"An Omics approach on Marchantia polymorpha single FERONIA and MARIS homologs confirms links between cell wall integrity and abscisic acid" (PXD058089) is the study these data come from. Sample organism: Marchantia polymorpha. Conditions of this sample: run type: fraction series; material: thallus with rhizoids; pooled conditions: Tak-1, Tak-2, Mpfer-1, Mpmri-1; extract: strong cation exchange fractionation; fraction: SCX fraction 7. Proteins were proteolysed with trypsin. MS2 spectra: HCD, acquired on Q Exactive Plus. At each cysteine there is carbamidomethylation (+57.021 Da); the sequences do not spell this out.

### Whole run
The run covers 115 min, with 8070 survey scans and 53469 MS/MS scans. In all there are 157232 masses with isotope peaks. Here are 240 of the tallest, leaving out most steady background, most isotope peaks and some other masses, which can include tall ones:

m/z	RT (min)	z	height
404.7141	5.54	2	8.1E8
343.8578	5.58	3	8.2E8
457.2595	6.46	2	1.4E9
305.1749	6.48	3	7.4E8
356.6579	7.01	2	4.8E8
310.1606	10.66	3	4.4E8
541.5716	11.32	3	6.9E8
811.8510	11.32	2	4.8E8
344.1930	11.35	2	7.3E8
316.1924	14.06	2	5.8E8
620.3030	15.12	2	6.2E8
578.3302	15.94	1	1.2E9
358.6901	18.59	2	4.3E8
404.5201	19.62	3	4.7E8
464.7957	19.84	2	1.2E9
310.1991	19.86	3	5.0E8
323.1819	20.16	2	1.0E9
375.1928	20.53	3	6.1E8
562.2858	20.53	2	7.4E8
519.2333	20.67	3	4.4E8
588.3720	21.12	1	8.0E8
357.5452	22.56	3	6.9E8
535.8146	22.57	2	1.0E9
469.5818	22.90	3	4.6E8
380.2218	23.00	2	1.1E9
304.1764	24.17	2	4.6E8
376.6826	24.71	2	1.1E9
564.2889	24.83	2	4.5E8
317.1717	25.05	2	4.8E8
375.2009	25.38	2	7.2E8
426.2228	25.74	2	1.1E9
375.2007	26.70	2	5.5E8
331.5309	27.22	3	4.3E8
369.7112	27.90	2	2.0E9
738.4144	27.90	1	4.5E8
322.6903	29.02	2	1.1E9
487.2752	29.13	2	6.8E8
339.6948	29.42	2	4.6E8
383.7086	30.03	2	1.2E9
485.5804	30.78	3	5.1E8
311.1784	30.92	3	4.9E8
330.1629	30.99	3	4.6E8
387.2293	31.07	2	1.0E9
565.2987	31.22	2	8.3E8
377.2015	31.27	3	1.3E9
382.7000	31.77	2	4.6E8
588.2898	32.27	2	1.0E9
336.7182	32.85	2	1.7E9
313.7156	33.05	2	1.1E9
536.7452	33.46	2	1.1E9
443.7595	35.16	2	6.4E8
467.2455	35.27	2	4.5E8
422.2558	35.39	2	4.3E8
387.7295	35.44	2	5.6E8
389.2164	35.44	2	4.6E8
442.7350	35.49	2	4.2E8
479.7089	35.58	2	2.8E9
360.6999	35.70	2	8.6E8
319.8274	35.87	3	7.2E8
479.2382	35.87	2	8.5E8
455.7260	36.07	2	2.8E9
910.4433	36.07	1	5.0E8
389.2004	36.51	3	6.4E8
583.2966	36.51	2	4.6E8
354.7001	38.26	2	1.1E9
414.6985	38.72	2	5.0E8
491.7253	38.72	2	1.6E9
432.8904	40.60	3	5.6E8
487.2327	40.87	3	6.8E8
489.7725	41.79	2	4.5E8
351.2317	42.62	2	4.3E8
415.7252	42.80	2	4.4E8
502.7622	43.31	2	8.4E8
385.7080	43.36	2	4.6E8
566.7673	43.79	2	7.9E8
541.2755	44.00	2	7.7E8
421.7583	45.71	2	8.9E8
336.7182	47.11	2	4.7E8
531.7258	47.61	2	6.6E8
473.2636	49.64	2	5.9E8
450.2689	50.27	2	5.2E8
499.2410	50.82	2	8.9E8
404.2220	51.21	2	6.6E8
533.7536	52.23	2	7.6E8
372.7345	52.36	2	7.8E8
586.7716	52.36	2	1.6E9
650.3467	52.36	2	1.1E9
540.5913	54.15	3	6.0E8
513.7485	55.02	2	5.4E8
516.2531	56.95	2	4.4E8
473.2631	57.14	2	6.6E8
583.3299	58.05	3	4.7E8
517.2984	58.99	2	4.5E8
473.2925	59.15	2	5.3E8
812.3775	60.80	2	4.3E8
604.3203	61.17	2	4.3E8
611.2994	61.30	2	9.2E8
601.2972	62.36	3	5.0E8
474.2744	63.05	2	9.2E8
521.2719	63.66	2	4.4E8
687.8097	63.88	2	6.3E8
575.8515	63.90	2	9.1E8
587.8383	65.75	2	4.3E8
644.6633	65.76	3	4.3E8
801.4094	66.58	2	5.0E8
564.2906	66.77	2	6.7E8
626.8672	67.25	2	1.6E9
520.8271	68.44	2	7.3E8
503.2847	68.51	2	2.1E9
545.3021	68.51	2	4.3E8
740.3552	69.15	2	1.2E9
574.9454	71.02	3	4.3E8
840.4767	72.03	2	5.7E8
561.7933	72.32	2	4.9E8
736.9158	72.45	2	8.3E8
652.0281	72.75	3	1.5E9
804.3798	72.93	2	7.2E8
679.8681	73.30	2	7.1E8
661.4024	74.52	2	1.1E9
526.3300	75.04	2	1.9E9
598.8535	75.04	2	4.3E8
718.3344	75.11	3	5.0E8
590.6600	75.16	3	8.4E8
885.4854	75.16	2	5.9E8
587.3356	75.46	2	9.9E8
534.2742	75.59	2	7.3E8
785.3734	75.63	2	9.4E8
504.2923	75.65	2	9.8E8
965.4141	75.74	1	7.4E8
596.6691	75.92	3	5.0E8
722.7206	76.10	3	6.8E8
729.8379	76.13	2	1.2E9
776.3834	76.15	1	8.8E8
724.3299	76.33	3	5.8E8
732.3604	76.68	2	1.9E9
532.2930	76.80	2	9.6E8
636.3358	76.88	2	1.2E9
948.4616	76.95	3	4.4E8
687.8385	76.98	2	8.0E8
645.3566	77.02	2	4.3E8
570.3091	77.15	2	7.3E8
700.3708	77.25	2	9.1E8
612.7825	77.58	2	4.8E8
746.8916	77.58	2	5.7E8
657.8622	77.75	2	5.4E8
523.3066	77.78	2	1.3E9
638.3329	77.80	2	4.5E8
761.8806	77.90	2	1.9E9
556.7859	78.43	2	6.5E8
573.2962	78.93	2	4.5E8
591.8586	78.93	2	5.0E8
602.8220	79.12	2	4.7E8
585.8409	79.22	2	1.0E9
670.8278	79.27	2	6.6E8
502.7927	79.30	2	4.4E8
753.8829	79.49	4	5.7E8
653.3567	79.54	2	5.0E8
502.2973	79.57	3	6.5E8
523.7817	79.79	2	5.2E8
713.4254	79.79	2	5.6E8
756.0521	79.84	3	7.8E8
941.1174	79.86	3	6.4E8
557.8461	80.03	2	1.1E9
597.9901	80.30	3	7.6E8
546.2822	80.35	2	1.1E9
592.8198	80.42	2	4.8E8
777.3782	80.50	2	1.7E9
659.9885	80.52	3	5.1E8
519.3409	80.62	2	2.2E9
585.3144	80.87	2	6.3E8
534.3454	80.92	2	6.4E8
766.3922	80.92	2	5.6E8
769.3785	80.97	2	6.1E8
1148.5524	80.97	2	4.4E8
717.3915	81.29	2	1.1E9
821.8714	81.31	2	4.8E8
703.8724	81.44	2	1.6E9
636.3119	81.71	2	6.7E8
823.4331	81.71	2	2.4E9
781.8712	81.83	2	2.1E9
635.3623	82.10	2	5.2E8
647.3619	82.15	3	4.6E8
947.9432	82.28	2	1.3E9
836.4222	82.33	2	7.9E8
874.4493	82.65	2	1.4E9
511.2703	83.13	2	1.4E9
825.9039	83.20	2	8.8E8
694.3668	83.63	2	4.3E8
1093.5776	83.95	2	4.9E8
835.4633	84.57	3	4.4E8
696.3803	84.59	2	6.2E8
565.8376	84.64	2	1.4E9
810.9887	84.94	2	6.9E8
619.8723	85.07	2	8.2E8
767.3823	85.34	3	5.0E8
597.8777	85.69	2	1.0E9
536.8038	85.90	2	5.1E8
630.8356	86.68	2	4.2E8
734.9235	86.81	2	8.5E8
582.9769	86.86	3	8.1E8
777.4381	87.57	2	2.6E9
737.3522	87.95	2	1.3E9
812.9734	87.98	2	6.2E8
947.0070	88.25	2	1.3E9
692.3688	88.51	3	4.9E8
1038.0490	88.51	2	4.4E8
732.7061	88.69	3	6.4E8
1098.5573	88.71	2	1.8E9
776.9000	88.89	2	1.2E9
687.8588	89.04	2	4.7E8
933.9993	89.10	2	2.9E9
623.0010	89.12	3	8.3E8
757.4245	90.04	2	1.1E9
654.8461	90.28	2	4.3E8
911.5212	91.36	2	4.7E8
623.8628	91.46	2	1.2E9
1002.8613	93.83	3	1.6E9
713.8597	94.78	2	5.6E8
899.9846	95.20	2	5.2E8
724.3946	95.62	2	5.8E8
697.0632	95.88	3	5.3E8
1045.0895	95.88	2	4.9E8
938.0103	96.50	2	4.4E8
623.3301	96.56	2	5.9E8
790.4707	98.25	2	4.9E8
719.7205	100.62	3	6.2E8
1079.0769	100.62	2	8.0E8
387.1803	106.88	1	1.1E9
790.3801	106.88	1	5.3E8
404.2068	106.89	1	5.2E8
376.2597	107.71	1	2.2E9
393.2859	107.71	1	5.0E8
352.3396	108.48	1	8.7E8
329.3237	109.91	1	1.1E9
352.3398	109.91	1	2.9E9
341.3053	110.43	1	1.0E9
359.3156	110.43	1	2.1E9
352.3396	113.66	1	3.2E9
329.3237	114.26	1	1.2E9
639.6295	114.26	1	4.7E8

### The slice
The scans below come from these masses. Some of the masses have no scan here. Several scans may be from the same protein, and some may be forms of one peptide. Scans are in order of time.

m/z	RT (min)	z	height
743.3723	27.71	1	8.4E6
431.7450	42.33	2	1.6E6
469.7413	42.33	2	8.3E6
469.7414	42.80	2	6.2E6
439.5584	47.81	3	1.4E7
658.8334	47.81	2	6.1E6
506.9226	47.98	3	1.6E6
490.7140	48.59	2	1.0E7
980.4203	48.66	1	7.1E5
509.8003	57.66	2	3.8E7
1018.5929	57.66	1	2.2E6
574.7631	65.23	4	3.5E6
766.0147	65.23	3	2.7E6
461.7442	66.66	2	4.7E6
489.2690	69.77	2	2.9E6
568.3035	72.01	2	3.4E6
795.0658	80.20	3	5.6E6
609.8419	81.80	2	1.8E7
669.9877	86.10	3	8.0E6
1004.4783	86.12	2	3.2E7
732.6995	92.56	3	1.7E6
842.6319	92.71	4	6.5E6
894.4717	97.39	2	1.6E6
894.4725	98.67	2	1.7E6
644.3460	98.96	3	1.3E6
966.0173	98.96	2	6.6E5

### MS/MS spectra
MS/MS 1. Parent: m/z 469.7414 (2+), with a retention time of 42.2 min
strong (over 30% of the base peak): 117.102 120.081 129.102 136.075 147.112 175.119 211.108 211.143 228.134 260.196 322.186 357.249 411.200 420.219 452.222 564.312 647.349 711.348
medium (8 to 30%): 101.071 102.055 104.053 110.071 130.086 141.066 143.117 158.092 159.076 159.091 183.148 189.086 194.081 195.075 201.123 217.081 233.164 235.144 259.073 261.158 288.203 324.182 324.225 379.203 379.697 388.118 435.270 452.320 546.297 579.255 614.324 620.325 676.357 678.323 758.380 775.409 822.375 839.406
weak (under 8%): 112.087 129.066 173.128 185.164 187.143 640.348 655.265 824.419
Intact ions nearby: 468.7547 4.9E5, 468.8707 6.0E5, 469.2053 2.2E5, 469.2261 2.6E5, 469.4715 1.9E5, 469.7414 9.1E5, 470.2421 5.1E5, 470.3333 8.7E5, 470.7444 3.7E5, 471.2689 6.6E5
Assigned peaks:
| m/z | ion |
|---|---|
| 175.119 | y1 +R |
| 322.186 | y2 +F |
| 435.270 | y3 +L |
| 564.312 | y4 +E |
| 711.348 | y5 +M(ox) |
| 839.406 | y6 +Q |
| 228.134 | b2 +VQ |
| 158.092 | y1-NH3 |
| 546.297 | y4-H2O |
| 647.349 | y5-CH4SO |
| 775.409 | y6-CH4SO |
| 822.375 | y6-NH3 |
| 411.200 | y6-H2O²⁺ |
| 211.108 | b2-NH3 |
| 101.071 | immonium Q |
| 102.055 | immonium E |
| 104.053 | immonium M |
| 112.087 | immonium R-NH3 |
| 120.081 | immonium F |
Putative peptide: VQM(ox)ELFR
Reliability: 99%
From: V-type proton ATPase subunit a (AXG93_1971s1020, A0A176WJ14)

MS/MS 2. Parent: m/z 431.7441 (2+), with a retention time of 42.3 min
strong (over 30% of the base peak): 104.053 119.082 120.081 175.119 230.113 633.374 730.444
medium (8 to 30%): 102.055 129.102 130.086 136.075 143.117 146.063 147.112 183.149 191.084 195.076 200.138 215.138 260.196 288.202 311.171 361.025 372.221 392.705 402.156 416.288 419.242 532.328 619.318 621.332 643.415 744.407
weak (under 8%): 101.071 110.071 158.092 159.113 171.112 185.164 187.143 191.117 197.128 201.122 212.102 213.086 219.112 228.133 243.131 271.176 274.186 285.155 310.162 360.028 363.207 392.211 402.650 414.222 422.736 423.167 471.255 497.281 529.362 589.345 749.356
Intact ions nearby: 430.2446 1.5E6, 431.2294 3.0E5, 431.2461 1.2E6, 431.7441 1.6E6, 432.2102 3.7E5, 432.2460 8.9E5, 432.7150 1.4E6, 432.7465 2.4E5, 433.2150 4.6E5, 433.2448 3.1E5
Assigned peaks:
| m/z | ion |
|---|---|
| 175.119 | y1 +R |
| 288.202 | y2 +L |
| 419.242 | y3 +M |
| 532.328 | y4 +L |
| 633.374 | y5 +T |
| 230.113 | b2 +TQ |
| 158.092 | y1-NH3 |
| 271.176 | y2-NH3 |
| 744.407 | y6-NH3 |
| 212.102 | b2-H2O |
| 213.086 | b2-NH3 |
| 422.736 | prec-H2O²⁺ |
| 101.071 | immonium Q |
| 104.053 | immonium M |
Putative peptide: TQTLMLR
Reliability: 99%
From: Cytochrome P450 (AXG93_927s1100, A0A176VJ57)

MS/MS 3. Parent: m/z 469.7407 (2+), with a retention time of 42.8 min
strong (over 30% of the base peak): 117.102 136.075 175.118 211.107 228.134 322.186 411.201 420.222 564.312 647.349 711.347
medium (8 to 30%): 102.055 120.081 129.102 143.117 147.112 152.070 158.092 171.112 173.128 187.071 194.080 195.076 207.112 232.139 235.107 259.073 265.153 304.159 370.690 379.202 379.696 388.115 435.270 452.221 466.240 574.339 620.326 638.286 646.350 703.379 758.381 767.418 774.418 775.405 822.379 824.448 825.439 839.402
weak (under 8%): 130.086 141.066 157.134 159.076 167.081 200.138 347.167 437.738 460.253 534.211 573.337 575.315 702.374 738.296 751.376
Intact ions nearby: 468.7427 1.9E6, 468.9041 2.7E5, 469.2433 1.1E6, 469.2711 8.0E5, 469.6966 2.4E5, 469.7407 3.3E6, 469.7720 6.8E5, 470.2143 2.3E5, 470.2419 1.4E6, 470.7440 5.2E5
Same precursor as scan 1. Shared peaks include that scan's b2, y1, y2, y3, y4, y5 and y6.
Assigned peaks:
| m/z | ion |
|---|---|
| 175.118 | y1 +R |
| 322.186 | y2 +F |
| 435.270 | y3 +L |
| 564.312 | y4 +E |
| 711.347 | y5 +M(ox) |
| 839.402 | y6 +Q |
| 228.134 | b2 +VQ |
| 158.092 | y1-NH3 |
| 647.349 | y5-CH4SO |
| 775.405 | y6-CH4SO |
| 822.379 | y6-NH3 |
| 411.201 | y6-H2O²⁺ |
| 211.107 | b2-NH3 |
| 200.138 | a2 |
| 437.738 | prec-CH4SO²⁺ |
| 102.055 | immonium E |
| 120.081 | immonium F |
Putative peptide: VQM(ox)ELFR
Reliability: 99%
From: V-type proton ATPase subunit a (AXG93_1971s1020, A0A176WJ14)

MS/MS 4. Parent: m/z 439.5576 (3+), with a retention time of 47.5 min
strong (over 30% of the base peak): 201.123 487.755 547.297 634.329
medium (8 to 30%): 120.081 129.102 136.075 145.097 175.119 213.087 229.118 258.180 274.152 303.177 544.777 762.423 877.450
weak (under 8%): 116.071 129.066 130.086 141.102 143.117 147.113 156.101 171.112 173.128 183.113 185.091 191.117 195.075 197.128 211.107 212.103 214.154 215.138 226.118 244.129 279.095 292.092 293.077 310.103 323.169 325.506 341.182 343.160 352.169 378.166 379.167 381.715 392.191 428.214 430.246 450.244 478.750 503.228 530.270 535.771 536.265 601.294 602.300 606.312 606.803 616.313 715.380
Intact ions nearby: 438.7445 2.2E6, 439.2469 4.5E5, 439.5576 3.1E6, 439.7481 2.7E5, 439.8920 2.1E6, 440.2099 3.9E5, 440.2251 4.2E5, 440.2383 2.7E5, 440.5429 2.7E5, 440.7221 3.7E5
Assigned peaks:
| m/z | ion |
|---|---|
| 175.119 | y1 +R |
| 303.177 | y2 +Q |
| 450.244 | y3 +F |
| 547.297 | y4 +P |
| 274.152 | y4²⁺ |
| 634.329 | y5 +S |
| 762.423 | y6 +K |
| 381.715 | y6²⁺ |
| 877.450 | y7 +D |
| 487.755 | y8²⁺ +P |
| 325.506 | y8³⁺ |
| 544.777 | y9²⁺ +N |
| 229.118 | b2 +DL |
| 343.160 | b3 +N |
| 530.270 | y4-NH3 |
| 616.313 | y5-H2O |
| 478.750 | y8-H2O²⁺ |
| 535.771 | y9-H2O²⁺ |
| 536.265 | y9-NH3²⁺ |
| 211.107 | b2-H2O |
| 201.123 | a2 |
| 185.091 | int(SP) |
| 212.103 | int(NP) |
| 213.087 | int(PD) |
| 244.129 | int(DK) |
| 341.182 | int(PDK) |
| 428.214 | int(PDKS) |
| 120.081 | immonium F |
Putative peptide: DLNPDKSPFQR
Reliability: 99%
From: V-type proton ATPase subunit a (AXG93_1971s1020, A0A176WJ14)

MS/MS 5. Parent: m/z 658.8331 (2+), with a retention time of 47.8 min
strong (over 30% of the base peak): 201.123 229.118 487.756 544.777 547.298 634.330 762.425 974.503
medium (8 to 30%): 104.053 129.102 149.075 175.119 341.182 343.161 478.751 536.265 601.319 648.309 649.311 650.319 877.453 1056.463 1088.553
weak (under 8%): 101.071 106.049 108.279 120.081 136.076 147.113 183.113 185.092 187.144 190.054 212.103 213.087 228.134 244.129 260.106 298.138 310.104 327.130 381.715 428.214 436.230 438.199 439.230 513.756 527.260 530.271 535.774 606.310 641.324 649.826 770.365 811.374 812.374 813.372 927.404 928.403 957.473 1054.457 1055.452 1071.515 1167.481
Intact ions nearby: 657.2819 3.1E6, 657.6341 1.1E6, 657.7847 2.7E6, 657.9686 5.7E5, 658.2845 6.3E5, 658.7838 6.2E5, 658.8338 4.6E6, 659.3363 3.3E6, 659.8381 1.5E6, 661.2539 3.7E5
The same neutral mass as scan 4, in a different charge state and at about the same time. The peaks in common include that scan's y1, y4, y5, y6, y6²⁺, y7, y8²⁺ and y9²⁺.
Assigned peaks:
| m/z | ion |
|---|---|
| 175.119 | y1 +R |
| 547.298 | y4 +PFQ |
| 634.330 | y5 +S |
| 762.425 | y6 +K |
| 381.715 | y6²⁺ |
| 877.453 | y7 +D |
| 439.230 | y7²⁺ |
| 974.503 | y8 +P |
| 487.756 | y8²⁺ |
| 1088.553 | y9 +N |
| 544.777 | y9²⁺ |
| 601.319 | y10²⁺ +L |
| 229.118 | b2 +DL |
| 343.161 | b3 +N |
| 770.365 | b7 |
| 530.271 | y4-NH3 |
| 957.473 | y8-NH3 |
| 478.751 | y8-H2O²⁺ |
| 1071.515 | y9-NH3 |
| 535.774 | y9-H2O²⁺ |
| 536.265 | y9-NH3²⁺ |
| 201.123 | a2 |
| 649.826 | prec-H2O²⁺ |
| 650.319 | prec-NH3²⁺ |
| 185.092 | int(SP) |
| 212.103 | int(NP) |
| 213.087 | int(PD) |
| 228.134 | int(LN) |
| 244.129 | int(DK) |
| 327.130 | int(NPD) |
| 341.182 | int(PDK) |
| 428.214 | int(PDKS) |
| 101.071 | immonium Q |
| 120.081 | immonium F |
Putative peptide: DLNPDKSPFQR
Reliability: 99%
From: V-type proton ATPase subunit a (AXG93_1971s1020, A0A176WJ14)
Likely co-fragmented peptide: MQQDYPDNFR (2+, m/z 657.28): b2 260.106, y3 436.230, y5 648.309, y6 811.374, y8 1054.457

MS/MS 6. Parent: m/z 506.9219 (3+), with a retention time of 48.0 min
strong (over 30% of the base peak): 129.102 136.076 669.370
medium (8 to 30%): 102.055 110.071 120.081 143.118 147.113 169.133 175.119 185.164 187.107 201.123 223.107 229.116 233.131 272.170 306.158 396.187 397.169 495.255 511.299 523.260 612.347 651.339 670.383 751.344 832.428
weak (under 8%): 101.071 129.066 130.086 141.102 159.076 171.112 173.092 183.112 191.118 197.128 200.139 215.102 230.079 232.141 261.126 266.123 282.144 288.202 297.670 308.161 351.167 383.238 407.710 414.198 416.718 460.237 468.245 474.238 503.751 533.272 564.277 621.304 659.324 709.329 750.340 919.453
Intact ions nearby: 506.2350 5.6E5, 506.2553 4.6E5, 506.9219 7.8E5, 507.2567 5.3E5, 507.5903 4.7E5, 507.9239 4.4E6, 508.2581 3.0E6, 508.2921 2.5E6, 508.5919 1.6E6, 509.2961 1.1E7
Assigned peaks:
| m/z | ion |
|---|---|
| 147.113 | y1 +K |
| 383.238 | y3 +HV |
| 511.299 | y5 +GA |
| 612.347 | y6 +T |
| 669.370 | y7 +G |
| 832.428 | y8 +Y |
| 416.718 | y8²⁺ |
| 919.453 | y9 +S |
| 460.237 | y9²⁺ |
| 503.751 | y10²⁺ +S |
| 414.198 | b4 |
| 129.102 | y1-H2O |
| 130.086 | y1-NH3 |
| 297.670 | y6-H2O²⁺ |
| 407.710 | y8-H2O²⁺ |
| 282.144 | b3-NH3 |
| 396.187 | b4-H2O |
| 397.169 | b4-NH3 |
| 495.255 | b5-H2O |
| 101.071 | a1 |
| 129.066 | int(GA) |
| 143.118 | int(GL-CO) |
| 159.076 | int(GT) |
| 171.112 | int(GL) |
| 187.107 | int(VS) |
| 201.123 | int(LD-CO) |
| 215.102 | int(DV) |
| 229.116 | int(LD) |
| 266.123 | int(GAH) |
| 110.071 | immonium H |
| 136.076 | immonium Y |
Putative peptide: QGLDVSSYGTGAHVK
Reliability: 99%
From: RNA polymerase II subunit A C-terminal domain phosphatase SSU72 (AXG93_509s1300, A0A176W968)

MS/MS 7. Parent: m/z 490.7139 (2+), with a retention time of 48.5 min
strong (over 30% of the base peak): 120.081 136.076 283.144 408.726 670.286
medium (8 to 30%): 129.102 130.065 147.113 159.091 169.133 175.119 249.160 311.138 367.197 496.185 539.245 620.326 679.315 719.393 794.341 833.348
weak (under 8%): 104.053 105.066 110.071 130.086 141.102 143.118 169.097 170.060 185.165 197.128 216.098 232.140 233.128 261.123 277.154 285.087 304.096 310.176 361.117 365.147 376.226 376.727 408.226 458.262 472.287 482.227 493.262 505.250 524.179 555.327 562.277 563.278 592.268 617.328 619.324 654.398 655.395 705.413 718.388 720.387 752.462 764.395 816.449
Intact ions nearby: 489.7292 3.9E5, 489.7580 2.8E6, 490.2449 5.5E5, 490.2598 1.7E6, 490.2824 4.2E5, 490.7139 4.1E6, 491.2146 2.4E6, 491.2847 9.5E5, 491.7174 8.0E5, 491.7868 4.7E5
Assigned peaks:
| m/z | ion |
|---|---|
| 147.113 | y1 +K |
| 310.176 | y2 +Y |
| 367.197 | y3 +G |
| 482.227 | y4 +D |
| 539.245 | y5 +G |
| 670.286 | y6 +M |
| 833.348 | y7 +Y |
| 311.138 | b2 +FY |
| 129.102 | y1-H2O |
| 130.086 | y1-NH3 |
| 261.123 | y5-H2O²⁺ |
| 283.144 | a2 |
| 304.096 | int(MGD) |
| 361.117 | int(MGDG) |
| 104.053 | immonium M |
| 120.081 | immonium F |
| 136.076 | immonium Y |
Putative peptide: FYMGDGYK
Reliability: 99%
From: V-type proton ATPase subunit a (AXG93_1971s1020, A0A176WJ14)

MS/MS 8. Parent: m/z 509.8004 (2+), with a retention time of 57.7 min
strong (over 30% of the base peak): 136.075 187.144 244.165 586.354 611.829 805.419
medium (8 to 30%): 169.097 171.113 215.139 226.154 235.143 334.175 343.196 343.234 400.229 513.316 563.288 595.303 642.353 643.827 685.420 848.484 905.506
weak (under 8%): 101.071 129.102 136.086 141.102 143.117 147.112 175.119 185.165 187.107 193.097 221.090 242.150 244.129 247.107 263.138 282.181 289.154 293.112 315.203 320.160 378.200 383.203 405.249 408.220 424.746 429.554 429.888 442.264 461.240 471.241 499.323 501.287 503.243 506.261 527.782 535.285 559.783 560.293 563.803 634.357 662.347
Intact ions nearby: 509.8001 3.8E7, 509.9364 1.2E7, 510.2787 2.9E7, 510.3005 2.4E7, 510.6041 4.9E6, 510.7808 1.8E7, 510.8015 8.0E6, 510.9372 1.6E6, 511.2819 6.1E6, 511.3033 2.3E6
Assigned peaks:
| m/z | ion |
|---|---|
| 147.112 | y1 +K |
| 244.165 | y2 +P |
| 343.234 | y3 +V |
| 499.323 | y5 +GV |
| 586.354 | y6 +S |
| 685.420 | y7 +V |
| 848.484 | y8 +Y |
| 424.746 | y8²⁺ |
| 905.506 | y9 +G |
| 171.113 | b2 +LG |
| 334.175 | b3 +Y |
| 129.102 | y1-H2O |
| 226.154 | y2-H2O |
| 143.117 | a2 |
| 501.287 | prec-NH3²⁺ |
| 169.097 | int(VS-H2O) |
| 187.107 | int(VS) |
| 193.097 | int(GY-CO) |
| 221.090 | int(GY) |
| 235.143 | int(YV-CO) |
| 244.129 | int(VSG) |
| 263.138 | int(YV) |
| 320.160 | int(GYV) |
| 343.196 | int(VSGV) |
| 136.075 | immonium Y |
Putative peptide: LGYVSGVVPK
Reliability: 99%
From: V-type proton ATPase subunit a (AXG93_1971s1020, A0A176WJ14)

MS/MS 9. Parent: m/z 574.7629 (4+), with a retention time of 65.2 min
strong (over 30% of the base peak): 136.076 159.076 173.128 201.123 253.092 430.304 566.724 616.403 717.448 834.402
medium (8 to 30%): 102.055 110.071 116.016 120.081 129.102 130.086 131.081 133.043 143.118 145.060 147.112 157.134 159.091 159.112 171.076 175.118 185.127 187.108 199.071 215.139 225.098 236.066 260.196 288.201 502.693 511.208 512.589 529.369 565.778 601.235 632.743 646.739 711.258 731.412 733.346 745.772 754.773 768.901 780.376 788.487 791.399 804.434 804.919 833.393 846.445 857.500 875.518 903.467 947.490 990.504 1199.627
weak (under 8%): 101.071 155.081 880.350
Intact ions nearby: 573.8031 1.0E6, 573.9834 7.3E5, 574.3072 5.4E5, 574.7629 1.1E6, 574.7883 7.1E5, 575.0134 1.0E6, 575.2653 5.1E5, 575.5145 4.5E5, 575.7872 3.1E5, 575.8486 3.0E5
Assigned peaks:
| m/z | ion |
|---|---|
| 147.112 | y1 +K |
| 260.196 | y2 +I |
| 430.304 | y4 +GL |
| 529.369 | y5 +V |
| 616.403 | y6 +S |
| 717.448 | y7 +T |
| 788.487 | y8 +A |
| 875.518 | y9 +S |
| 253.092 | b2 +DH |
| 502.693 | b8²⁺ |
| 566.724 | b9²⁺ +Q |
| 646.739 | b10²⁺ +C |
| 711.258 | b11²⁺ +E |
| 754.773 | b12²⁺ +S |
| 129.102 | y1-H2O |
| 130.086 | y1-NH3 |
| 857.500 | y9-H2O |
| 745.772 | b12-H2O²⁺ |
| 225.098 | a2 |
| 131.081 | int(SA-CO) |
| 159.076 | int(SA) |
| 159.112 | int(SV-CO) |
| 187.108 | int(SV) |
| 101.071 | immonium Q |
| 102.055 | immonium E |
| 110.071 | immonium H |
| 133.043 | immonium C(cam) |
| 159.091 | immonium W |
Putative peptide: DHPDTHWDQCESATSVGLIK
Reliability: 99%
From: V-type proton ATPase subunit a (AXG93_1971s1020, A0A176WJ14)

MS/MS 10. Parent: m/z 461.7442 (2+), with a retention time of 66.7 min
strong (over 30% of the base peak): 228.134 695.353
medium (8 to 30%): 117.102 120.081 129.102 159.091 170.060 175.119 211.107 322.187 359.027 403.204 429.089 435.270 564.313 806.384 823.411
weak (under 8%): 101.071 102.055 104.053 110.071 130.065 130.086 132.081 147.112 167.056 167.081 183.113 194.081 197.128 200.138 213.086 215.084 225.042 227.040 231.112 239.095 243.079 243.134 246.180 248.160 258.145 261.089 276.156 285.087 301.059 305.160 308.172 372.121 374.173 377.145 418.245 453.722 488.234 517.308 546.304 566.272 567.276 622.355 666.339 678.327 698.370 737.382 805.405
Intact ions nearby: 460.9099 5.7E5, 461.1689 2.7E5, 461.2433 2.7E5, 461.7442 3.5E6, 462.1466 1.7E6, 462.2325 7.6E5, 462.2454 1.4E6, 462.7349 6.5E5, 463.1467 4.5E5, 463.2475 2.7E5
Against scan 3, this peptide measures about 15.99 Da lighter. The peaks in common include scan 3's b2, y1, y2, y3 and y4. Moved by the same mass: scan 3's y5 to 695.353, y6 to 823.411.
Assigned peaks:
| m/z | ion |
|---|---|
| 175.119 | y1 +R |
| 322.187 | y2 +F |
| 435.270 | y3 +L |
| 564.313 | y4 +E |
| 695.353 | y5 +M |
| 823.411 | y6 +Q |
| 228.134 | b2 +VQ |
| 305.160 | y2-NH3 |
| 418.245 | y3-NH3 |
| 546.304 | y4-H2O |
| 678.327 | y5-NH3 |
| 805.405 | y6-H2O |
| 806.384 | y6-NH3 |
| 403.204 | y6-H2O²⁺ |
| 211.107 | b2-NH3 |
| 200.138 | a2 |
| 243.079 | int(ME-H2O) |
| 243.134 | int(EL) |
| 261.089 | int(ME) |
| 374.173 | int(MEL) |
| 101.071 | immonium Q |
| 102.055 | immonium E |
| 104.053 | immonium M |
| 120.081 | immonium F |
Putative peptide: VQMELFR
Reliability: 99%
From: V-type proton ATPase subunit a (AXG93_1971s1020, A0A176WJ14)

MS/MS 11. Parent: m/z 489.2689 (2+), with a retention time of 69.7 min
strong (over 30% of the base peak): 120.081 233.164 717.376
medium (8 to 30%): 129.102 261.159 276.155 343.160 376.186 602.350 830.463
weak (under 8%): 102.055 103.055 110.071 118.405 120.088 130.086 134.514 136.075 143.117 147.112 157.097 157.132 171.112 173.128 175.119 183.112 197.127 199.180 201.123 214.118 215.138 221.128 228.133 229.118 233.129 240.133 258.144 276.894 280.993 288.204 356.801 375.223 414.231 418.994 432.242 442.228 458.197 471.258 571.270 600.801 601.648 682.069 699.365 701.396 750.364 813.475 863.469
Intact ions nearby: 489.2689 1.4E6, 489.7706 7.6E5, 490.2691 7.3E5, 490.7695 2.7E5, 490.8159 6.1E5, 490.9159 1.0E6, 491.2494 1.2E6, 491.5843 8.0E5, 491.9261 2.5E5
Assigned peaks:
| m/z | ion |
|---|---|
| 147.112 | y1 +K |
| 276.155 | y2 +E |
| 375.223 | y3 +V |
| 432.242 | y4 +G |
| 602.350 | y6 +LG |
| 717.376 | y7 +D |
| 830.463 | y8 +L |
| 261.159 | b2 +FL |
| 376.186 | b3 +D |
| 129.102 | y1-H2O |
| 130.086 | y1-NH3 |
| 258.144 | y2-H2O |
| 414.231 | y4-H2O |
| 699.365 | y7-H2O |
| 471.258 | b4-H2O |
| 233.164 | a2 |
| 143.117 | int(LG-CO) |
| 157.097 | int(GV) |
| 171.112 | int(LG) |
| 201.123 | int(LD-CO) |
| 214.118 | int(GGV) |
| 228.133 | int(LGG) |
| 229.118 | int(LD) |
| 343.160 | int(DLGG) |
| 102.055 | immonium E |
| 120.081 | immonium F |
Putative peptide: FLDLGGVEK
Reliability: 99%
From: Cytochrome P450 (AXG93_927s1100, A0A176VJ57)

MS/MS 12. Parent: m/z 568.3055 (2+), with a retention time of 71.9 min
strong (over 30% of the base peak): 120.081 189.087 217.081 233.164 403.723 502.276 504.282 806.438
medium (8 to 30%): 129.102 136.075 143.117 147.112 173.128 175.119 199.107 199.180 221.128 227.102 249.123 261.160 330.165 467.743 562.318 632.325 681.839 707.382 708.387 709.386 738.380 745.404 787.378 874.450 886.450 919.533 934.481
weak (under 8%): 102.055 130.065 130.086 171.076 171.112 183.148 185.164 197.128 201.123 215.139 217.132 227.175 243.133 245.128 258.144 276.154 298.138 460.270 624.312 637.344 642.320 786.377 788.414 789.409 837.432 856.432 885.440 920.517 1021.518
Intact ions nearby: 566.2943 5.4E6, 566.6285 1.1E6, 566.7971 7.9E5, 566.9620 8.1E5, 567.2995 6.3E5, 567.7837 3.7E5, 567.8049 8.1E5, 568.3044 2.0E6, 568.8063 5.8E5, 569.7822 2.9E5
Assigned peaks:
| m/z | ion |
|---|---|
| 147.112 | y1 +K |
| 562.318 | y5 |
| 709.386 | y6 +F |
| 806.438 | y7 +P |
| 403.723 | y7²⁺ |
| 460.270 | y8²⁺ +L |
| 217.081 | b2 +SE |
| 330.165 | b3 +L |
| 129.102 | y1-H2O |
| 130.086 | y1-NH3 |
| 789.409 | y7-NH3 |
| 189.087 | a2 |
| 173.128 | int(SL-CO) |
| 201.123 | int(SL) |
| 215.139 | int(EL-CO) |
| 217.132 | int(PF-CO) |
| 221.128 | int(FT-CO) |
| 243.133 | int(EL) |
| 245.128 | int(PF) |
| 249.123 | int(FT) |
| 102.055 | immonium E |
| 120.081 | immonium F |
Putative peptide: SELPFTNSLK
Reliability: 99%
From: V-type proton ATPase subunit a (AXG93_1971s1020, A0A176WJ14)

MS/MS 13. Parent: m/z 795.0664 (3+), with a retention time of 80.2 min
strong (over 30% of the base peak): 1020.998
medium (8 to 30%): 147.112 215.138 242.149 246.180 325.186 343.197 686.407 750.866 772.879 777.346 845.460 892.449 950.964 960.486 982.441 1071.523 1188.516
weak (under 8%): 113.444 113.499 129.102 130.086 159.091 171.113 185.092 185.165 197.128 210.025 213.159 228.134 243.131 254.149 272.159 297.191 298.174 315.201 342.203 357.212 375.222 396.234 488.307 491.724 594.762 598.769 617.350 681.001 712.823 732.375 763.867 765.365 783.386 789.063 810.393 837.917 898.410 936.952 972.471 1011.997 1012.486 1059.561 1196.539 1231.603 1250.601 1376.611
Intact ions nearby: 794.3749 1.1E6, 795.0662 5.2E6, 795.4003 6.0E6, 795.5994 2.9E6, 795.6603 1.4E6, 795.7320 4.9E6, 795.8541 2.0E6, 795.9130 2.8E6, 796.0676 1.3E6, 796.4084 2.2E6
Assigned peaks:
| m/z | ion |
|---|---|
| 147.112 | y1 +K |
| 246.180 | y2 +V |
| 375.222 | y3 +E |
| 488.307 | y4 +L |
| 617.350 | y5 +E |
| 732.375 | y6 +D |
| 845.460 | y7 +L |
| 960.486 | y8 +D |
| 1059.561 | y9 +V |
| 1231.603 | y11 +GD |
| 936.952 | y17²⁺ |
| 972.471 | y18²⁺ +A |
| 1020.998 | y19²⁺ +P |
| 1071.523 | y20²⁺ +T |
| 242.149 | b3 +AGL |
| 343.197 | b4 +T |
| 129.102 | y1-H2O |
| 130.086 | y1-NH3 |
| 357.212 | y3-H2O |
| 1011.997 | y19-H2O²⁺ |
| 1012.486 | y19-NH3²⁺ |
| 325.186 | b4-H2O |
| 315.201 | a4 |
| 789.063 | prec-H2O³⁺ |
| 171.113 | int(GL) |
| 197.128 | int(LT-H2O) |
| 215.138 | int(LT) |
| 243.131 | int(EL) |
| 254.149 | int(GLT-H2O) |
| 272.159 | int(GLT) |
| 342.203 | int(LEV) |
| 396.234 | int(PAAR) |
Putative peptide: AGLTPAARPAMDGDVDLDELEVK
Reliability: 99%
From: V-type proton ATPase subunit a (AXG93_1971s1020, A0A176WJ14)

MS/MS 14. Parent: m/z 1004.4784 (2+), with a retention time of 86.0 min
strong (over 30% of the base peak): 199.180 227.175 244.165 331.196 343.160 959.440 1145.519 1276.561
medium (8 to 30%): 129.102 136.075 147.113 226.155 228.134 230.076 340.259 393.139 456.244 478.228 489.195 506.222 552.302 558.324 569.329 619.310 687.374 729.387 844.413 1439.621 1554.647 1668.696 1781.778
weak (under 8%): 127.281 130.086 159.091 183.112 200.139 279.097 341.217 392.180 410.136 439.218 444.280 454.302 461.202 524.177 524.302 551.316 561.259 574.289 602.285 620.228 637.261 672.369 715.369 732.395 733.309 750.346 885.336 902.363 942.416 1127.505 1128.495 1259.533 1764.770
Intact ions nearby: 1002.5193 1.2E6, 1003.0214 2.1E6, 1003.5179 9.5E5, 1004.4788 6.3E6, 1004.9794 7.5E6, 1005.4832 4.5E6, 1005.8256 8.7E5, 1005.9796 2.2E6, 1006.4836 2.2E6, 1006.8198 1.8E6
Assigned peaks:
| m/z | ion |
|---|---|
| 147.113 | y1 +K |
| 244.165 | y2 +P |
| 331.196 | y3 +S |
| 444.280 | y4 +L |
| 558.324 | y5 +N |
| 672.369 | y6 +N |
| 729.387 | y7 +G |
| 844.413 | y8 +D |
| 959.440 | y9 +D |
| 1145.519 | y10 +W |
| 1276.561 | y11 +M |
| 1439.621 | y12 +Y |
| 1554.647 | y13 +D |
| 1668.696 | y14 +N |
| 1781.778 | y15 +L |
| 227.175 | b2 +LI |
| 340.259 | b3 +L |
| 454.302 | b4 +N |
| 569.329 | b5 +D |
| 732.395 | b6 +Y |
| 1764.770 | b15 |
| 129.102 | y1-H2O |
| 130.086 | y1-NH3 |
| 226.155 | y2-H2O |
| 942.416 | y9-NH3 |
| 1127.505 | y10-H2O |
| 1128.495 | y10-NH3 |
| 1259.533 | y11-NH3 |
| 551.316 | b5-H2O |
| 552.302 | b5-NH3 |
| 715.369 | b6-NH3 |
| 199.180 | a2 |
| 200.139 | int(LN-CO) |
| 228.134 | int(LN) |
| 230.076 | int(ND) |
| 279.097 | int(DY) |
| 341.217 | int(ILN) |
| 343.160 | int(LND) |
| 393.139 | int(NDY) |
| 410.136 | int(DYM) |
| 456.244 | int(ILND) |
| 506.222 | int(LNDY) |
| 524.177 | int(NDYM) |
| 136.075 | immonium Y |
| 159.091 | immonium W |
Putative peptide: LILNDYMWDDGNNLSPK
Reliability: 99%
From: Proteasome subunit beta (AXG93_3457s1260, A0A176VZG3)

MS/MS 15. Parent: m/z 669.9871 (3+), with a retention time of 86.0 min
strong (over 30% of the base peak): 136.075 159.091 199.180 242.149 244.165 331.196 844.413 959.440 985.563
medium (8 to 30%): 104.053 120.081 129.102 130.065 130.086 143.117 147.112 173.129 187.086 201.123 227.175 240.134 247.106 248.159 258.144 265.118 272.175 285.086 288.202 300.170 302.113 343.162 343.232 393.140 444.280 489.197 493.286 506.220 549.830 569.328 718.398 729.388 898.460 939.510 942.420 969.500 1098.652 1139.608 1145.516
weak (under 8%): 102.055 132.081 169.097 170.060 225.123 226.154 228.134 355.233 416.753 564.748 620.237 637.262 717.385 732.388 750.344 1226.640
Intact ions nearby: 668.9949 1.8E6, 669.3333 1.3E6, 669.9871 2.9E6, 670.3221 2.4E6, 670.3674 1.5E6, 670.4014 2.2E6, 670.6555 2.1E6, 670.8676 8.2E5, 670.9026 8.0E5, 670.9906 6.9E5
Same neutral mass as scan 14, in a different charge state and at about the same time. The peaks in common include that scan's y1, y2, y3, y4, y7, y8, y9 and y10.
Assigned peaks:
| m/z | ion |
|---|---|
| 147.112 | y1 +K |
| 244.165 | y2 +P |
| 331.196 | y3 +S |
| 444.280 | y4 +L |
| 729.388 | y7 +GNN |
| 844.413 | y8 +D |
| 959.440 | y9 +D |
| 1145.516 | y10 +W |
| 227.175 | b2 +LI |
| 569.328 | b5 +LND |
| 732.388 | b6 +Y |
| 129.102 | y1-H2O |
| 130.086 | y1-NH3 |
| 226.154 | y2-H2O |
| 942.420 | y9-NH3 |
| 564.748 | y10-NH3²⁺ |
| 199.180 | a2 |
| 173.129 | int(LS-CO) |
| 201.123 | int(LS) |
| 228.134 | int(LN) |
| 302.113 | int(WD) |
| 343.162 | int(LND) |
| 393.140 | int(NDY) |
| 506.220 | int(LNDY) |
| 104.053 | immonium M |
| 136.075 | immonium Y |
| 159.091 | immonium W |
Putative peptide: LILNDYMWDDGNNLSPK
Reliability: 99%
From: Proteasome subunit beta (AXG93_3457s1260, A0A176VZG3)

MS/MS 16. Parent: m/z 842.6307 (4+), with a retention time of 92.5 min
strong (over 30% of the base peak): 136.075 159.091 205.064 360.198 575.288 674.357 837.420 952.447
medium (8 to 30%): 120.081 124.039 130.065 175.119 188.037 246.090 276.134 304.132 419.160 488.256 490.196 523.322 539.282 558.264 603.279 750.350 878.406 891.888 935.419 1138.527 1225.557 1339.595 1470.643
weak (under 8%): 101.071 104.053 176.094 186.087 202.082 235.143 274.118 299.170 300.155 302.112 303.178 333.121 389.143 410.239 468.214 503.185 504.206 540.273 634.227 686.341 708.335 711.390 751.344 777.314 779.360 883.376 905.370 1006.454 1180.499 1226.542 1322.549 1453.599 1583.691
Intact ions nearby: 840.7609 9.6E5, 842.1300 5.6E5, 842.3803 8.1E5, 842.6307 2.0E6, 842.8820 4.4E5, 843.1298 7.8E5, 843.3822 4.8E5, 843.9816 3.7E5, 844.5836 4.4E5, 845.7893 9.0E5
Assigned peaks: no assignments
Putative peptide: unknown

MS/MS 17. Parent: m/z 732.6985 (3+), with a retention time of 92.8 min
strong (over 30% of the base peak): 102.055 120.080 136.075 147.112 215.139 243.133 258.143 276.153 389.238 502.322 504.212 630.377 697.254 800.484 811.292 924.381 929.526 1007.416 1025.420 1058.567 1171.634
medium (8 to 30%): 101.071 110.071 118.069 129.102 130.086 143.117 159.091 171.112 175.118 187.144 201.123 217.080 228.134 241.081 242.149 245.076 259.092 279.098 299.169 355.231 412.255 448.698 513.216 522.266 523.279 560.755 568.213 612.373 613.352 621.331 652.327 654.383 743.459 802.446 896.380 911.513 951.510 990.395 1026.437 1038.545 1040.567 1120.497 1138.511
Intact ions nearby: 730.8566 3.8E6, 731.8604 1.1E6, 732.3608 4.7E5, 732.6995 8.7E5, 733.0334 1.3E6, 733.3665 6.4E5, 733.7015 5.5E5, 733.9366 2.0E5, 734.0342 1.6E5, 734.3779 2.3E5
Assigned peaks:
| m/z | ion |
|---|---|
| 147.112 | y1 +K |
| 276.153 | y2 +E |
| 389.238 | y3 +L |
| 502.322 | y4 +L |
| 630.377 | y5 +Q |
| 743.459 | y6 +I |
| 800.484 | y7 +G |
| 929.526 | y8 +E |
| 1058.567 | y9 +E |
| 1171.634 | y10 +L |
| 245.076 | b2 +DE |
| 568.213 | b4 +WH |
| 697.254 | b5 +E |
| 811.292 | b6 +N |
| 924.381 | b7 +L |
| 1025.420 | b8 +T |
| 513.216 | b8²⁺ |
| 1138.511 | b9 +L |
| 129.102 | y1-H2O |
| 130.086 | y1-NH3 |
| 258.143 | y2-H2O |
| 612.373 | y5-H2O |
| 613.352 | y5-NH3 |
| 911.513 | y8-H2O |
| 1040.567 | y9-H2O |
| 1007.416 | b8-H2O |
| 504.212 | b8-H2O²⁺ |
| 1120.497 | b9-H2O |
| 560.755 | b9-H2O²⁺ |
| 217.080 | a2 |
| 896.380 | a7 |
| 143.117 | int(GI-CO) |
| 171.112 | int(GI) |
| 187.144 | int(LT-CO) |
| 215.139 | int(LT) |
| 228.134 | int(NL) |
| 241.081 | int(EE-H2O) |
| 242.149 | int(IQ) |
| 243.133 | int(LE) |
| 259.092 | int(EE) |
| 299.169 | int(GIQ) |
| 355.231 | int(IQL) |
| 412.255 | int(GIQL) |
| 101.071 | immonium Q |
| 102.055 | immonium E |
| 110.071 | immonium H |
| 159.091 | immonium W |
Putative peptide: DEWHENLTLEEGIQLLEK
Reliability: 99%
From: Proteasome subunit beta (AXG93_3457s1260, A0A176VZG3)

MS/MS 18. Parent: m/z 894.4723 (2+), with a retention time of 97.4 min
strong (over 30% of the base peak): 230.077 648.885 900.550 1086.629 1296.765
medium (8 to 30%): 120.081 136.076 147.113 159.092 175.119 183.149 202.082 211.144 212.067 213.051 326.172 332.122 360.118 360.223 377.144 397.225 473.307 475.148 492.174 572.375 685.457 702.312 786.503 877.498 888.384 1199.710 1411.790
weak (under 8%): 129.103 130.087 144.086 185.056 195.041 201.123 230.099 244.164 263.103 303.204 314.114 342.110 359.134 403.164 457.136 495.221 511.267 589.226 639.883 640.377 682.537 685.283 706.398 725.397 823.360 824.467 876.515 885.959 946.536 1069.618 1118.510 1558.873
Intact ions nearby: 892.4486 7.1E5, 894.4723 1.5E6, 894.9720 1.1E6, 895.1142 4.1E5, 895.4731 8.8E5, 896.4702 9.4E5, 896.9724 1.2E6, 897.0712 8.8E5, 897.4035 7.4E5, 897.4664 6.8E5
Assigned peaks:
| m/z | ion |
|---|---|
| 147.113 | y1 +K |
| 303.204 | y3 +GV |
| 360.223 | y4 +G |
| 473.307 | y5 +L |
| 572.375 | y6 +V |
| 685.457 | y7 +L |
| 786.503 | y8 +T |
| 900.550 | y9 +N |
| 1086.629 | y10 +W |
| 1199.710 | y11 +L |
| 1296.765 | y12 +P |
| 648.885 | y12²⁺ |
| 1411.790 | y13 +D |
| 706.398 | y13²⁺ |
| 1558.873 | y14 +F |
| 230.077 | b2 +NN(deam) |
| 377.144 | b3 +F |
| 492.174 | b4 +D |
| 589.226 | b5 +P |
| 702.312 | b6 +L |
| 888.384 | b7 +W |
| 129.103 | y1-H2O |
| 130.087 | y1-NH3 |
| 639.883 | y12-H2O²⁺ |
| 640.377 | y12-NH3²⁺ |
| 212.067 | b2-H2O |
| 213.051 | b2-NH3 |
| 359.134 | b3-H2O |
| 360.118 | b3-NH3 |
| 475.148 | b4-NH3 |
| 685.283 | b6-NH3 |
| 202.082 | a2 |
| 885.959 | prec-NH3²⁺ |
| 183.149 | int(PL-CO) |
| 211.144 | int(PL) |
| 263.103 | int(N(deam)F) |
| 326.172 | int(DPL) |
| 397.225 | int(PLW) |
| 511.267 | int(PLWN) |
| 725.397 | int(PLWNTL) |
| 120.081 | immonium F |
| 159.092 | immonium W |
Putative peptide: NN(deam)FDPLWNTLVLGGVK
Reliability: 70%
Alternatives: N(deam)NFDPLWNTLVLGGVK - 30%
The peaks do not settle the modification site.
From: Proteasome subunit beta (AXG93_3457s1260, A0A176VZG3)

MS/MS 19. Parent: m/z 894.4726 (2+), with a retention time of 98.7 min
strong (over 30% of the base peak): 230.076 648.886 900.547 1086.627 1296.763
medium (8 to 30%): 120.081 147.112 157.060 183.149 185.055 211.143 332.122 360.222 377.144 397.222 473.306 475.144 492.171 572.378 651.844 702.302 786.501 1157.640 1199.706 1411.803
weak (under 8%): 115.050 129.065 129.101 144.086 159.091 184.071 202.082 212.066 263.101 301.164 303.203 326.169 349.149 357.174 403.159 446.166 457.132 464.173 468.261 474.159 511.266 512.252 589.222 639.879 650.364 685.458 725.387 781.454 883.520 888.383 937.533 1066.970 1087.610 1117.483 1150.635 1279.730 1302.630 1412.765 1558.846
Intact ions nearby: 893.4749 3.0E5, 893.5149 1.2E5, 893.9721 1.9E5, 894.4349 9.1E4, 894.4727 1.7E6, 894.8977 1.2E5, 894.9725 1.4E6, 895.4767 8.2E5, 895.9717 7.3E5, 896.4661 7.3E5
Assigned peaks:
| m/z | ion |
|---|---|
| 147.112 | y1 +K |
| 303.203 | y3 +GV |
| 360.222 | y4 +G |
| 473.306 | y5 +L |
| 572.378 | y6 +V |
| 685.458 | y7 +L |
| 786.501 | y8 +T |
| 900.547 | y9 +N |
| 1086.627 | y10 +W |
| 1199.706 | y11 +L |
| 1296.763 | y12 +P |
| 648.886 | y12²⁺ |
| 1411.803 | y13 +D |
| 1558.846 | y14 +F |
| 230.076 | b2 +NN(deam) |
| 377.144 | b3 +F |
| 492.171 | b4 +D |
| 589.222 | b5 +P |
| 702.302 | b6 +L |
| 888.383 | b7 +W |
| 129.101 | y1-H2O |
| 883.520 | y9-NH3 |
| 1279.730 | y12-NH3 |
| 639.879 | y12-H2O²⁺ |
| 212.066 | b2-H2O |
| 474.159 | b4-H2O |
| 475.144 | b4-NH3 |
| 202.082 | a2 |
| 349.149 | a3 |
| 464.173 | a4 |
| 115.050 | int(GG) |
| 183.149 | int(PL-CO) |
| 211.143 | int(PL) |
| 263.101 | int(N(deam)F) |
| 326.169 | int(DPL) |
| 397.222 | int(PLW) |
| 511.266 | int(PLWN) |
| 120.081 | immonium F |
| 159.091 | immonium W |
Putative peptide: NN(deam)FDPLWNTLVLGGVK
Reliability: 75%
Alternatives: N(deam)NFDPLWNTLVLGGVK - 20%
The peaks do not settle the modification site.
From: Proteasome subunit beta (AXG93_3457s1260, A0A176VZG3)

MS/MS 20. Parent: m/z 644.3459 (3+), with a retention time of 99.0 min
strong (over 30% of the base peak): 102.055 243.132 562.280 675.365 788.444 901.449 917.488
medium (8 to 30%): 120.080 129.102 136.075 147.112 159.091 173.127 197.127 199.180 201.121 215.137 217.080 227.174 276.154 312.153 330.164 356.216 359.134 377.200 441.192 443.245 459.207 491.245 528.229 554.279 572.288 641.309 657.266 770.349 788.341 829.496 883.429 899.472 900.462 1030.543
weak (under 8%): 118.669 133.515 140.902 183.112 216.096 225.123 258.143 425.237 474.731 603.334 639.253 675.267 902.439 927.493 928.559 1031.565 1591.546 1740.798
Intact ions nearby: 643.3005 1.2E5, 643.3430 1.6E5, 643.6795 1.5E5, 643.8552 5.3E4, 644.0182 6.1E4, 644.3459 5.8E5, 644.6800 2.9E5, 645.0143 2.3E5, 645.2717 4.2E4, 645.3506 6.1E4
Assigned peaks:
| m/z | ion |
|---|---|
| 147.112 | y1 +K |
| 276.154 | y2 +E |
| 377.200 | y3 +T |
| 491.245 | y4 +N |
| 562.280 | y5 +A |
| 675.365 | y6 +L |
| 788.444 | y7 +I |
| 917.488 | y8 +E |
| 201.121 | b2 +LS |
| 330.164 | b3 +E |
| 443.245 | b4 +L |
| 572.288 | b5 +E |
| 901.449 | b8 +SEL |
| 129.102 | y1-H2O |
| 258.143 | y2-H2O |
| 899.472 | y8-H2O |
| 900.462 | y8-NH3 |
| 183.112 | b2-H2O |
| 312.153 | b3-H2O |
| 425.237 | b4-H2O |
| 554.279 | b5-H2O |
| 641.309 | b6-H2O |
| 770.349 | b7-H2O |
| 883.429 | b8-H2O |
| 173.127 | a2 |
| 199.180 | int(LI-CO) |
| 215.137 | int(EL-CO) |
| 216.096 | int(NT) |
| 217.080 | int(SE) |
| 225.123 | int(EL-H2O) |
| 227.174 | int(LI) |
| 243.132 | int(EL) |
| 356.216 | int(ELI) |
| 459.207 | int(SELE) |
| 102.055 | immonium E |
Putative peptide: LSELESELIEILANTEK
Reliability: 99%
From: V-type proton ATPase subunit a (AXG93_1971s1020, A0A176WJ14)

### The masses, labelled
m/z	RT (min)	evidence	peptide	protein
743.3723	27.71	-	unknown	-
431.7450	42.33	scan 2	TQTLMLR	Cytochrome P450 (A0A176VJ57)
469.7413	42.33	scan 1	VQM(ox)ELFR	V-type proton ATPase subunit a (A0A176WJ14)
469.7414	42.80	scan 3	VQM(ox)ELFR	V-type proton ATPase subunit a (A0A176WJ14)
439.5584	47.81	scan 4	DLNPDKSPFQR	V-type proton ATPase subunit a (A0A176WJ14)
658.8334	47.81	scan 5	DLNPDKSPFQR	V-type proton ATPase subunit a (A0A176WJ14)
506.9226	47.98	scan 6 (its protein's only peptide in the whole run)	QGLDVSSYGTGAHVK	RNA polymerase II subunit A C-terminal domain phosphatase SSU72 (A0A176W968) (rests on one peptide)
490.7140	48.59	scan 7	FYMGDGYK	V-type proton ATPase subunit a (A0A176WJ14)
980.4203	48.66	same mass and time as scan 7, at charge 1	FYMGDGYK	V-type proton ATPase subunit a (A0A176WJ14)
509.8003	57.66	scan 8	LGYVSGVVPK	V-type proton ATPase subunit a (A0A176WJ14)
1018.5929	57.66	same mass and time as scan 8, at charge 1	LGYVSGVVPK	V-type proton ATPase subunit a (A0A176WJ14)
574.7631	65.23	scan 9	DHPDTHWDQCESATSVGLIK	V-type proton ATPase subunit a (A0A176WJ14)
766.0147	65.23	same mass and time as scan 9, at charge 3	DHPDTHWDQCESATSVGLIK	V-type proton ATPase subunit a (A0A176WJ14)
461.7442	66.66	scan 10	VQMELFR	V-type proton ATPase subunit a (A0A176WJ14)
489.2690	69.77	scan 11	FLDLGGVEK	Cytochrome P450 (A0A176VJ57)
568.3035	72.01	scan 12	SELPFTNSLK	V-type proton ATPase subunit a (A0A176WJ14)
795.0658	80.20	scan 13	AGLTPAARPAMDGDVDLDELEVK	V-type proton ATPase subunit a (A0A176WJ14)
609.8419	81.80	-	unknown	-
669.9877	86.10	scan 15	LILNDYMWDDGNNLSPK	Proteasome subunit beta (A0A176VZG3)
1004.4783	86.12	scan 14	LILNDYMWDDGNNLSPK	Proteasome subunit beta (A0A176VZG3)
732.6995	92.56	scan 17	DEWHENLTLEEGIQLLEK	Proteasome subunit beta (A0A176VZG3)
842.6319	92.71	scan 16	unknown	-
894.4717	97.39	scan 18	NN(deam)FDPLWNTLVLGGVK (site uncertain)	Proteasome subunit beta (A0A176VZG3)
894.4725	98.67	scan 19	NN(deam)FDPLWNTLVLGGVK (site uncertain)	Proteasome subunit beta (A0A176VZG3)
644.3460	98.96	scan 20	LSELESELIEILANTEK	V-type proton ATPase subunit a (A0A176WJ14)
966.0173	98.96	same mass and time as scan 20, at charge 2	LSELESELIEILANTEK	V-type proton ATPase subunit a (A0A176WJ14)

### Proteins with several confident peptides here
- Scans 1, 3, 4, 5, 7, 8, 9, 10, 12, 13 and 20: 8 peptides of V-type proton ATPase subunit a (AXG93_1971s1020, A0A176WJ14). These scans cover residues 2-8, 41-51, 77-116, 183-192, 498-517, 536-545 and 794-801 of its 815 residues.
- Scans 2 and 11: 2 peptides of Cytochrome P450 (AXG93_927s1100, A0A176VJ57). These scans cover residues 344-352 and 607-613 of its 630 residues.
- Scans 14, 15, 17, 18 and 19: 3 peptides of Proteasome subunit beta (AXG93_3457s1260, A0A176VZG3). These scans cover residues 153-169, 184-199 and 235-252 of its 306 residues.